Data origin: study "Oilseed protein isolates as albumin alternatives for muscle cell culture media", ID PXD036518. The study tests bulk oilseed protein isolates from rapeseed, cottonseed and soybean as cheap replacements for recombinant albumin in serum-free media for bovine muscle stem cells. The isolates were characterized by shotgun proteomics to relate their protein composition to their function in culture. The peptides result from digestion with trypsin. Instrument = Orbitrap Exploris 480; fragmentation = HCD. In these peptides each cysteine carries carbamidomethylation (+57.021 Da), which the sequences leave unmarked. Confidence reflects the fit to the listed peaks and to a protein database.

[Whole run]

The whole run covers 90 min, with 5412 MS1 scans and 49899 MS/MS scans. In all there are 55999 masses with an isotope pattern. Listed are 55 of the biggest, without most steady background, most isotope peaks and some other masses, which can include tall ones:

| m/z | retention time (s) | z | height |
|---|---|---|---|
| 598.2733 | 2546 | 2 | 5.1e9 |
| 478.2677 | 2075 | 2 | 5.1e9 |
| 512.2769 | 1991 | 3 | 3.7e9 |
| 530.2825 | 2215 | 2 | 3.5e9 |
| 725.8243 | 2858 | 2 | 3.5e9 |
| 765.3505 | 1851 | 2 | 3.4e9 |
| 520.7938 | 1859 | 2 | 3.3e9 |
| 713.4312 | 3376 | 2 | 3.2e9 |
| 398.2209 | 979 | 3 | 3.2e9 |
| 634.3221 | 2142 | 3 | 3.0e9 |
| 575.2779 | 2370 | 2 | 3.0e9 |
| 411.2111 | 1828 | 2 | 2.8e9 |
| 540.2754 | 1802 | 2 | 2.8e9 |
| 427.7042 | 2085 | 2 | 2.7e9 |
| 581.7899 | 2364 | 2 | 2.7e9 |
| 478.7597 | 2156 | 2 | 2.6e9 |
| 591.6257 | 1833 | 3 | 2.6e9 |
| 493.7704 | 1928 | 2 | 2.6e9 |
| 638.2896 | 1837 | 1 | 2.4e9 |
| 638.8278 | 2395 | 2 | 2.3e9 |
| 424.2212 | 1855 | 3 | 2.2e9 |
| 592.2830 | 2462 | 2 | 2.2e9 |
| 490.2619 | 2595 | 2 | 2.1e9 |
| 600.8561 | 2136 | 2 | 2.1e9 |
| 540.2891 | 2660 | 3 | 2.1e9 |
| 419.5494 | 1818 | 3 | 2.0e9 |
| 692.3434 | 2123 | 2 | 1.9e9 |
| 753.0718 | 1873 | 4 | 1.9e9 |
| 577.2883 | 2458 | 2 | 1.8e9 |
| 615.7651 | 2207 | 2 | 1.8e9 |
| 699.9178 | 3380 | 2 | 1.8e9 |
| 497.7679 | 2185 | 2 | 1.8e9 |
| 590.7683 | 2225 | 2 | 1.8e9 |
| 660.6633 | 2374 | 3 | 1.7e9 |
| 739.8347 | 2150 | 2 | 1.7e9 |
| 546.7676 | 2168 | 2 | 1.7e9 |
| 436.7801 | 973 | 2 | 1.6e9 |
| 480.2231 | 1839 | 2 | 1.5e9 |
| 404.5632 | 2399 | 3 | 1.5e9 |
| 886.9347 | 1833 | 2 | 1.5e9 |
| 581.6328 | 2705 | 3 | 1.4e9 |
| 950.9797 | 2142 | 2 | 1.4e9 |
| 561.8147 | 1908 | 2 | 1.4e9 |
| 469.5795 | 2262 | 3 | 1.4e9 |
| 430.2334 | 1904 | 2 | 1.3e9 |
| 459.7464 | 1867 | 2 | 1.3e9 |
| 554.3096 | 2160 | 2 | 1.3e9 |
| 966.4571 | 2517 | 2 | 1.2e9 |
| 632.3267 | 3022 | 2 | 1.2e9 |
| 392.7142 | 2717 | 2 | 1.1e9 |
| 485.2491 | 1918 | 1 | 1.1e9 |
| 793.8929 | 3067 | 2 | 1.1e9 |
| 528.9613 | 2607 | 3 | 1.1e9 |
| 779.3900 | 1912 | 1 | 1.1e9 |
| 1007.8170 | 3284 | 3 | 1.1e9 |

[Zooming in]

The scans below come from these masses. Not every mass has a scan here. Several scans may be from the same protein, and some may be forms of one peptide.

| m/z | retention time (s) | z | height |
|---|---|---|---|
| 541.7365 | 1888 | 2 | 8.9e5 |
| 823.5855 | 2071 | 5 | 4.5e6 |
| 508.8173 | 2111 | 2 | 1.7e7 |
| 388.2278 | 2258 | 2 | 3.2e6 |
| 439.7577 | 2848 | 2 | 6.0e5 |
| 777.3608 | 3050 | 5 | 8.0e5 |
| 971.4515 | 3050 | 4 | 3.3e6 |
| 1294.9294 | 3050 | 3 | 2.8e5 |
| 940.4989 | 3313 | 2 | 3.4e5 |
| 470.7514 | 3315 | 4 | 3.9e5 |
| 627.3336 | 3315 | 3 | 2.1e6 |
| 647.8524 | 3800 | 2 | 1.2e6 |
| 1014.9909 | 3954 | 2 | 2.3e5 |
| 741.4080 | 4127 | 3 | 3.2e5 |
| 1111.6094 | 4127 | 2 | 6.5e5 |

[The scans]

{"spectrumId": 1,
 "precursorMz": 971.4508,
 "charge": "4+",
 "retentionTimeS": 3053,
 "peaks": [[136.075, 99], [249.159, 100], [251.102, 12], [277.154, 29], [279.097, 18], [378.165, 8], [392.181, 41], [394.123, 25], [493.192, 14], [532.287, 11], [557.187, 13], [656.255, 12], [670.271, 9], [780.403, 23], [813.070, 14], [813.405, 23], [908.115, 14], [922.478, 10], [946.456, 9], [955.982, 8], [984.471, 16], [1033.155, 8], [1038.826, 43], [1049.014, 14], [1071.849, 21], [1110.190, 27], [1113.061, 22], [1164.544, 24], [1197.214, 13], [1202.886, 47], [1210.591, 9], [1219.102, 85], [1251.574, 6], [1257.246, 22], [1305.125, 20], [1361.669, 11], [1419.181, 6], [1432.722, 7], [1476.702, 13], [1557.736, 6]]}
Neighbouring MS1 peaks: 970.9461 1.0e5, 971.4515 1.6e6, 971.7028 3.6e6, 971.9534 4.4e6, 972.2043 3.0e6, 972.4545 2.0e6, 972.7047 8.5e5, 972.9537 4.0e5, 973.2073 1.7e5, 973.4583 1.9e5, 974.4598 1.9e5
Assigned peaks: 249.159: a2; 136.075: Y immonium; 1219.102: y22^2+; 1202.886: y32^3+; 1038.826: y28^3+; 392.181: b3; 277.154: b2; 1110.190: y30^3+; 394.123: int(DYD); 1164.544: y31^3+; 813.405: y22^3+ iso1; 780.403: y6; 1257.246: y33^3+; 1113.061: y20^2+; 1071.849: y29^3+; 1305.125: y24^2+; 279.097: int(YD); 984.471: y27^3+; 1049.014: y19^2+; 813.070: y22^3+; 493.192: int(DYDV); 908.115: y25^3+; 557.187: int(YDYD); 251.102: int(YD-CO); 1361.669: y25^2+; 532.287: y4; 946.456: y26^3+; 670.271: b5; 1210.591: y22-NH3^2+; 378.165: int(YDV); 955.982: y17^2+; 1432.722: y13; 1419.181: y26^2+; 1557.736: y28^2+
Best match: IYDYDVYNDLGDPDKGENHARPVLGGNDTFPYPR
Confidence: 99%
Next best: none
Source protein: a variant or close relative of Seed linoleate 9S-lipoxygenase-3 (LOX1.3, P09186)

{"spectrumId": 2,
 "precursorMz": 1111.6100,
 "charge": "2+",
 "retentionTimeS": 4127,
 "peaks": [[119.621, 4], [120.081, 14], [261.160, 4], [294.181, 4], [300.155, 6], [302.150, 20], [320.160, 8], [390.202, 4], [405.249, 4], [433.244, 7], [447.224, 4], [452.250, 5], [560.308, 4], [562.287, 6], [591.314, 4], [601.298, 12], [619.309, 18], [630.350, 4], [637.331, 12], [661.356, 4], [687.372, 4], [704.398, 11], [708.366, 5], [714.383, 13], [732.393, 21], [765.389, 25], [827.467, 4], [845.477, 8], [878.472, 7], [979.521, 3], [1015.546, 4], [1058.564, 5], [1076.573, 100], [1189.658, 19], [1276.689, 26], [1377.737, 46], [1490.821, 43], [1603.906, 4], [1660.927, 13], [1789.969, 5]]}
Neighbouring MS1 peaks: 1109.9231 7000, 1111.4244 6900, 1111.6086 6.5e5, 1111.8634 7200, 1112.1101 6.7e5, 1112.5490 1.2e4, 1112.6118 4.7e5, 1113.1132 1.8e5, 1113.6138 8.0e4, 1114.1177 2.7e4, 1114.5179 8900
Assigned peaks: 1076.573: y11; 1377.737: y14; 1490.821: y15; 1276.689: y13; 765.389: y8; 732.393: b7; 302.150: b3-H2O; 1189.658: y12; 619.309: b6; 120.081: F immonium; 714.383: b7-H2O; 1660.927: y17; 637.331: y6; 601.298: b6-H2O; 704.398: a7; 320.160: b3; 845.477: b8; 433.244: b4; 878.472: y9; 562.287: b5; 300.155: int(LEG); 452.250: y4; 708.366: y7; 1058.564: y11-H2O; 1789.969: y18; 1603.906: y16; 827.467: b8-H2O; 261.160: int(FL); 390.202: int(FLE); 405.249: a4; 591.314: a6; 294.181: y2; 447.224: int(FLEG); 1015.546: b10-H2O; 979.521: y10
Best match: ATFLEGIITSLPTLGAGQSAFK
Confidence: 99%
Next best: none
Source protein: Seed linoleate 9S-lipoxygenase-3 (LOX1.3, P09186)

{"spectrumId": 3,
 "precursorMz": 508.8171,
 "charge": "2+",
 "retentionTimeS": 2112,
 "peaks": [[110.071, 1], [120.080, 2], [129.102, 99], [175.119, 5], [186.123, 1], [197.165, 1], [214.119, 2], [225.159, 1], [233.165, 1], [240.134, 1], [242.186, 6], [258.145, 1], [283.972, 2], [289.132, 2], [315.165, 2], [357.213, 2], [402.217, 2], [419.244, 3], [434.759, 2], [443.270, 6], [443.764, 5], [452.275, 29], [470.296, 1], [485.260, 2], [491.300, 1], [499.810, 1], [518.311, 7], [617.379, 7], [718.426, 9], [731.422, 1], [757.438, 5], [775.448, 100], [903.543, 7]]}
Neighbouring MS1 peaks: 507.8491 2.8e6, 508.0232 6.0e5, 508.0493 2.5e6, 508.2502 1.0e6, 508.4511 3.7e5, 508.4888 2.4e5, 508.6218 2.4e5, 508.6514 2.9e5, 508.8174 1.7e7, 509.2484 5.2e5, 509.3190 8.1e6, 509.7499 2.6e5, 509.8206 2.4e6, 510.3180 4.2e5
Assigned peaks: 775.448: y7; 452.275: y8^2+; 718.426: y6; 617.379: y5; 903.543: y8; 518.311: y4; 443.270: y8-H2O^2+; 242.186: b2; 175.119: y1; 757.438: y7-H2O; 443.764: y8-NH3^2+; 419.244: y3; 357.213: int(GTVV); 402.217: y3-NH3; 289.132: y2-NH3; 186.123: int(KG); 240.134: int(GTV-H2O); 225.159: b2-NH3; 258.145: int(GTV); 499.810: precursor-H2O^2+
Best match: IKGTVVLMR
Confidence: 90%
Next best: LKGTVVLMR [10%]
These differ only by I and L, which have the same mass.
Source protein: Seed linoleate 9S-lipoxygenase-3 (LOX1.3, P09186) (or a close relative)

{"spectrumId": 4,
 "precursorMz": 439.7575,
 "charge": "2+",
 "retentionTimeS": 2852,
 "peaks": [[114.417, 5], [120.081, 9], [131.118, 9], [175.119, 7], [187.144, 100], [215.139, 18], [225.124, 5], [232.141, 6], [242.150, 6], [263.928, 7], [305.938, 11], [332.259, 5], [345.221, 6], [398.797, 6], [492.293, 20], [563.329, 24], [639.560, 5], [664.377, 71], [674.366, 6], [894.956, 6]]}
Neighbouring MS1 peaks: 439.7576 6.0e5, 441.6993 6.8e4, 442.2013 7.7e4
Assigned peaks: 187.144: a2; 664.377: y6; 563.329: y5; 492.293: y4; 215.139: b2; 120.081: F immonium; 175.119: y1; 232.141: y2; 345.221: y3
Best match: TLTAFLGR
Confidence: 99%
Next best: none
Source protein: Seed linoleate 9S-lipoxygenase-3 (LOX1.3, P09186)

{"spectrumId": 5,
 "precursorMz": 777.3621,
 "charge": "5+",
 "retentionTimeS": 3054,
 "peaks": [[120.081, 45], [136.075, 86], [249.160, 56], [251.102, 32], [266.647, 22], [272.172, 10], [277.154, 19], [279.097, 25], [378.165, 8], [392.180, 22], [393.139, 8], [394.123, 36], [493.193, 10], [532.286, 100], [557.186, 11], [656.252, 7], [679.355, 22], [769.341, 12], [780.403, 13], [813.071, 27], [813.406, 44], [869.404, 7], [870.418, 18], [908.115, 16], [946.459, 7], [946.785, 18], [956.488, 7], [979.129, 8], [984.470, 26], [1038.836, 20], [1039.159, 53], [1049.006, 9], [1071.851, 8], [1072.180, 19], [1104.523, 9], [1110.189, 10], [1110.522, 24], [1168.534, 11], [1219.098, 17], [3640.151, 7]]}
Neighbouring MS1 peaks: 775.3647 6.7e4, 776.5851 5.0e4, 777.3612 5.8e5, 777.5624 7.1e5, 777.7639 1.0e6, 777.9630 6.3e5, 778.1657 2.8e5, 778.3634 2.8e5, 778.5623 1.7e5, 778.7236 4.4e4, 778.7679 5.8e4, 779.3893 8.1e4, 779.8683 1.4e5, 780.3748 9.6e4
The same neutral mass as scan 1, in a different charge state and at about the same time. Shared peaks include that scan's y19^2+, y22^2+, y22^3+, y25^3+, y26^3+, y27^3+, y29^3+ and y30^3+.
Assigned peaks: 532.286: y4; 136.075: Y immonium; 249.160: a2; 120.081: F immonium; 813.406: y22^3+ iso1; 394.123: int(DYD); 251.102: int(YD-CO); 813.071: y22^3+; 984.470: y27^3+; 279.097: int(YD); 1110.522: y30^3+ iso1; 392.180: b3; 266.647: y4^2+; 679.355: y5; 277.154: b2; 1072.180: y29^3+ iso1; 870.418: y24^3+; 946.785: y26^3+ iso1; 1219.098: y22^2+; 908.115: y25^3+; 780.403: y6; 769.341: b6; 557.186: int(YDYD); 272.172: y2; 1110.189: y30^3+; 493.193: int(DYDV); 1049.006: y19^2+; 378.165: int(YDV); 393.139: int(YND); 1071.851: y29^3+; 946.459: y26^3+
Best match: IYDYDVYNDLGDPDKGENHARPVLGGNDTFPYPR
Confidence: 90%
Next best: none
Source protein: a variant or close relative of Seed linoleate 9S-lipoxygenase-3 (LOX1.3, P09186)

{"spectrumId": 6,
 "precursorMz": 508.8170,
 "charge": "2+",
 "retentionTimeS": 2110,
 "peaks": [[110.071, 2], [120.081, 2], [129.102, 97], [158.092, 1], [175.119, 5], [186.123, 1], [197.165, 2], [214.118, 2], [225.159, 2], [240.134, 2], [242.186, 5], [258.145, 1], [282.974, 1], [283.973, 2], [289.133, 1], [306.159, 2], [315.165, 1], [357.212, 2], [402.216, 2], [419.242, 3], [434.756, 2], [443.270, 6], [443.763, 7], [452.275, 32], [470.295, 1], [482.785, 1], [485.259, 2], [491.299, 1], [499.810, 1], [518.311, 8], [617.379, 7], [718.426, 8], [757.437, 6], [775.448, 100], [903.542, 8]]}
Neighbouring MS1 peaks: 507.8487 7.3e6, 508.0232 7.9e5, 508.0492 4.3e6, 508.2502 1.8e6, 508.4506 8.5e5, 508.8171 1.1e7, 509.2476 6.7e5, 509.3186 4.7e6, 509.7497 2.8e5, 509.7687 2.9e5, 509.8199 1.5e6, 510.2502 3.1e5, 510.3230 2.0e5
The same precursor as scan 3 and at about the same time. The peaks in common include scan 3's y1, y3, y4, y5, y6, y7, y8 and y8^2+.
Assigned peaks: 775.448: y7; 452.275: y8^2+; 903.542: y8; 718.426: y6; 518.311: y4; 617.379: y5; 443.763: y8-NH3^2+; 443.270: y8-H2O^2+; 757.437: y7-H2O; 175.119: y1; 242.186: b2; 419.242: y3; 225.159: b2-NH3; 402.216: y3-NH3; 357.212: int(GTVV); 240.134: int(GTV-H2O); 306.159: y2; 186.123: int(KG); 258.145: int(GTV); 499.810: precursor-H2O^2+; 158.092: y1-NH3; 289.133: y2-NH3
Best match: IKGTVVLMR
Confidence: 90%
Next best: LKGTVVLMR [10%]
These differ only by I and L, which have the same mass.
Source protein: Seed linoleate 9S-lipoxygenase-3 (LOX1.3, P09186) (or a close relative)

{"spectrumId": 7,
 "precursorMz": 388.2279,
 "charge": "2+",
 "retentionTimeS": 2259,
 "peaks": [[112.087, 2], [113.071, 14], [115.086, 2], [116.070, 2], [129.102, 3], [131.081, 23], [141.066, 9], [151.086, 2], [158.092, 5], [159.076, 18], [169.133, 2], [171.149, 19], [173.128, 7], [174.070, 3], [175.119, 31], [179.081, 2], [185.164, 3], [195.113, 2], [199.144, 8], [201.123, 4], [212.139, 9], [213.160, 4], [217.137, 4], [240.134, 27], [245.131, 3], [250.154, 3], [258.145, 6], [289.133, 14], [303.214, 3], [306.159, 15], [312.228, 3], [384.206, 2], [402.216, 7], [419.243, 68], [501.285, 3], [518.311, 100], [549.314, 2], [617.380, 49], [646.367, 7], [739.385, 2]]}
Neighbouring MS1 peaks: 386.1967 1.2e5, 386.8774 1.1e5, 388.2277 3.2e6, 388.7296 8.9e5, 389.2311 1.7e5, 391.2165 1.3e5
Relative to scan 6, the neutral mass is about 241.18 Da lighter. Shared peaks include scan 6's y1, y2, y3, y4 and y5.
Assigned peaks: 518.311: y4; 419.243: y3; 617.380: y5; 175.119: y1; 240.134: b3-H2O; 131.081: a2; 171.149: int(VV-CO); 159.076: b2; 306.159: y2; 289.133: y2-NH3; 141.066: b2-H2O; 199.144: int(VV); 173.128: int(TV-CO); 402.216: y3-NH3; 258.145: b3; 158.092: y1-NH3; 217.137: int(LM-CO); 213.160: int(VL); 201.123: int(TV); 245.131: int(LM); 501.285: y4-NH3; 185.164: int(VL-CO); 312.228: int(VVL); 112.087: R-NH3 immonium
Best match: GTVVLMR
Confidence: 98%
Next best: none
Source protein: Seed linoleate 9S-lipoxygenase-3 (LOX1.3, P09186) (or a close relative)

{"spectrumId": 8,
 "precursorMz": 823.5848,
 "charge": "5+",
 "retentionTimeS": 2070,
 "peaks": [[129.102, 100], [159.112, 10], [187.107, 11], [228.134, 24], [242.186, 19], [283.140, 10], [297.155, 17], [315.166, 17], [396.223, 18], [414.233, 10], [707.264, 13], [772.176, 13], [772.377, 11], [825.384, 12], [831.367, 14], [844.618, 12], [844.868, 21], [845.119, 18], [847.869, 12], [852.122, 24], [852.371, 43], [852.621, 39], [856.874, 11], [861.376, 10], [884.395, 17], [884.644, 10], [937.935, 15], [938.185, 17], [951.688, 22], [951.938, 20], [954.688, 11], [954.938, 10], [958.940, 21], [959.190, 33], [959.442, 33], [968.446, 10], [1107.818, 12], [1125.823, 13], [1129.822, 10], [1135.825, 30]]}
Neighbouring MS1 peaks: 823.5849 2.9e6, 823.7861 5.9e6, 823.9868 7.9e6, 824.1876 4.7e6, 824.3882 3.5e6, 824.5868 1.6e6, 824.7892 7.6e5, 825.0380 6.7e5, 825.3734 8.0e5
Assigned peaks: no ion series assigned
Best match: not identified

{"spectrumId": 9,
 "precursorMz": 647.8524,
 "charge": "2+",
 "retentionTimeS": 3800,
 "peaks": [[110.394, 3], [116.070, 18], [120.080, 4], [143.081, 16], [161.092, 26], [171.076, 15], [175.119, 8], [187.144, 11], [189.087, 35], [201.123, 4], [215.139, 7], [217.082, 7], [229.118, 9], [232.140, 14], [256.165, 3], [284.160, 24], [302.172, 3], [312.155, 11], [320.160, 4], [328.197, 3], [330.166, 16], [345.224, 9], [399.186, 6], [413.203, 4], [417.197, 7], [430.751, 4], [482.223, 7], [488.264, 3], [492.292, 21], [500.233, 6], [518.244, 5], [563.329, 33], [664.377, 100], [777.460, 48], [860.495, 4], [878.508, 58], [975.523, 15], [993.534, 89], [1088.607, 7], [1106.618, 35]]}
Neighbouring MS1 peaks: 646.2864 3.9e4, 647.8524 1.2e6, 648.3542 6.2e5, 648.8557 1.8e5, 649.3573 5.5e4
Against scan 4, this peptide measures about 416.19 Da heavier. Recurring here: scan 4's y1, y2, y3, y4, y5 and y6.
Assigned peaks: 664.377: y6; 993.534: y9; 878.508: y8; 777.460: y7; 189.087: b2; 1106.618: y10; 563.329: y5; 161.092: a2; 284.160: b3-H2O; 492.292: y4; 330.166: int(TLD); 975.523: y9-H2O; 171.076: b2-H2O; 232.140: y2; 187.144: int(TL-CO); 312.155: int(TLD-H2O); 345.224: y3; 229.118: int(LD); 175.119: y1; 1088.607: y10-H2O; 417.197: b4; 215.139: int(TL); 217.082: int(DT); 500.233: b5-H2O; 399.186: b4-H2O; 518.244: b5; 860.495: y8-H2O; 120.080: F immonium; 430.751: y8-H2O^2+; 201.123: int(LD-CO); 320.160: int(TAF); 302.172: b3; 328.197: y3-NH3; 488.264: y9-H2O^2+
Best match: STLDTLTAFLGR
Confidence: 99%
Next best: none
Source protein: Seed linoleate 9S-lipoxygenase-3 (LOX1.3, P09186)

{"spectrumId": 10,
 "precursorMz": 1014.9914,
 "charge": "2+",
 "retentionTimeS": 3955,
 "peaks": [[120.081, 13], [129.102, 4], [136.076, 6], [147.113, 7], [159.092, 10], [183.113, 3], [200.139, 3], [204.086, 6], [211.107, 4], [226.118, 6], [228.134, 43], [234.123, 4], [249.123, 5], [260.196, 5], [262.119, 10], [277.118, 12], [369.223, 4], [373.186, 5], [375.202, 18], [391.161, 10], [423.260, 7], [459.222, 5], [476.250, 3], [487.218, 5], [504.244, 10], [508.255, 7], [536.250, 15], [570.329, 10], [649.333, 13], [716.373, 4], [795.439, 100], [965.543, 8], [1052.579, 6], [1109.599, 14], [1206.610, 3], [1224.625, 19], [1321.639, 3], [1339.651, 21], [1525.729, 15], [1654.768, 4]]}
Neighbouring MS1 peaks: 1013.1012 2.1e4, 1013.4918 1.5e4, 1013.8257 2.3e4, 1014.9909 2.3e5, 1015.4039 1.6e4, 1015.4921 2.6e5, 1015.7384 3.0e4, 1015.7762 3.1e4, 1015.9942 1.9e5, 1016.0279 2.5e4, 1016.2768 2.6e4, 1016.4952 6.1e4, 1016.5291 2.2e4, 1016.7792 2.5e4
Assigned peaks: 795.439: y7; 228.134: b2; 1339.651: y13; 1224.625: y12; 375.202: b3; 536.250: int(PGAFY); 1525.729: y14; 1109.599: y11; 120.081: F immonium; 649.333: int(PGAFYI); 277.118: int(FE); 504.244: b4; 159.092: W immonium; 262.119: int(NF); 570.329: y4; 391.161: int(NFE); 965.543: y9; 423.260: y3; 147.113: y1; 1052.579: y10; 136.076: Y immonium; 226.118: int(PGA); 249.123: int(FE-CO); 487.218: b4-NH3; 373.186: int(PGAF); 260.196: y2; 129.102: y1-H2O; 211.107: b2-NH3; 1654.768: y15; 234.123: int(NF-CO); 200.139: a2; 1321.639: y13-H2O; 1206.610: y12-H2O; 476.250: a4
Best match: INFEWDDGSGIPGAFYIK
Confidence: 99%
Next best: none
Source protein: a variant or close relative of Seed linoleate 9S-lipoxygenase-3 (LOX1.3, P09186)

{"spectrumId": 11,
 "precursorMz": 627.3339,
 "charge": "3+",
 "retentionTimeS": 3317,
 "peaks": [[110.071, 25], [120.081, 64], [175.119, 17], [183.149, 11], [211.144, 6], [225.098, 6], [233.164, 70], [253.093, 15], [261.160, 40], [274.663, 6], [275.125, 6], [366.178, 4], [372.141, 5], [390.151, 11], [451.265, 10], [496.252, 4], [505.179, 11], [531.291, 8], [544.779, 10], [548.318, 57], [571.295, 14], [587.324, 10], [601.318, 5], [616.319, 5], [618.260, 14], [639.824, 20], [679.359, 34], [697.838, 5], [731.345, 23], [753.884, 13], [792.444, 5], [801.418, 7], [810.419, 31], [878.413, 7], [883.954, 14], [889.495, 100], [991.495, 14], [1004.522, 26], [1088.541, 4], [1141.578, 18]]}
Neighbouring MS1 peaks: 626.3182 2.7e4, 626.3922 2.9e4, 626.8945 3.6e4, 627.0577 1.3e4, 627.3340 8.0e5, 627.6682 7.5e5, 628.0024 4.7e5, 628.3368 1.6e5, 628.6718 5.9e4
Assigned peaks: 889.495: y7; 233.164: a2; 120.081: F immonium; 548.318: y4; 261.160: b2; 679.359: y5; 810.419: y13^2+; 1004.522: y8; 110.071: H immonium; 639.824: y10^2+; 1141.578: y9; 175.119: y1; 253.093: int(DH); 571.295: y9^2+; 883.954: y14^2+; 991.495: b8; 753.884: y12^2+; 505.179: int(DHHD); 183.149: int(PI-CO); 390.151: int(DHH); 451.265: y3; 544.779: b9^2+; 531.291: y4-NH3; 801.418: y13-H2O^2+; 275.125: int(HH); 225.098: int(DH-CO); 274.663: y4^2+; 211.144: int(PI); 792.444: y6; 601.318: b10^2+; 366.178: int(LDH); 496.252: b8^2+; 1088.541: b9
Best match: LFLLDHHDPIMPYLR
Confidence: 99%
Next best: none
Source protein: a variant or close relative of Seed linoleate 9S-lipoxygenase-3 (LOX1.3, P09186)

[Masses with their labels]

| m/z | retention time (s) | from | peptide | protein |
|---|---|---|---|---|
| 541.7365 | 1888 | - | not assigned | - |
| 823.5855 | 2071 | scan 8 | not assigned | - |
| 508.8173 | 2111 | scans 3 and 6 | IKGTVVLMR | LOX1.3 (or a close relative) |
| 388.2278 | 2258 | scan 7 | GTVVLMR | LOX1.3 (or a close relative) |
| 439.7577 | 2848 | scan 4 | TLTAFLGR | LOX1.3 |
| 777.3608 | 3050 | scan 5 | IYDYDVYNDLGDPDKGENHARPVLGGNDTFPYPR | a variant or close relative of LOX1.3 |
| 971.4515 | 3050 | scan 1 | IYDYDVYNDLGDPDKGENHARPVLGGNDTFPYPR | a variant or close relative of LOX1.3 |
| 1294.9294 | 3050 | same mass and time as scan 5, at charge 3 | IYDYDVYNDLGDPDKGENHARPVLGGNDTFPYPR | a variant or close relative of LOX1.3 |
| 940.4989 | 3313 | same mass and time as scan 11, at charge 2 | LFLLDHHDPIMPYLR | a variant or close relative of LOX1.3 |
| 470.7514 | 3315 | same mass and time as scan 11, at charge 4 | LFLLDHHDPIMPYLR | a variant or close relative of LOX1.3 |
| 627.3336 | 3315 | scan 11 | LFLLDHHDPIMPYLR | a variant or close relative of LOX1.3 |
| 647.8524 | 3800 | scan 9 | STLDTLTAFLGR | LOX1.3 |
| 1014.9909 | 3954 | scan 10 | INFEWDDGSGIPGAFYIK | a variant or close relative of LOX1.3 |
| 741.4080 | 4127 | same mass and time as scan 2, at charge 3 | ATFLEGIITSLPTLGAGQSAFK | LOX1.3 |
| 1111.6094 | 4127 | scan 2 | ATFLEGIITSLPTLGAGQSAFK | LOX1.3 |

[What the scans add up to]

- Scans 1, 2, 3, 4, 5, 6, 7, 9, 10 and 11: 8 peptides of Seed linoleate 9S-lipoxygenase-3 (LOX1.3, P09186) or of its close relatives.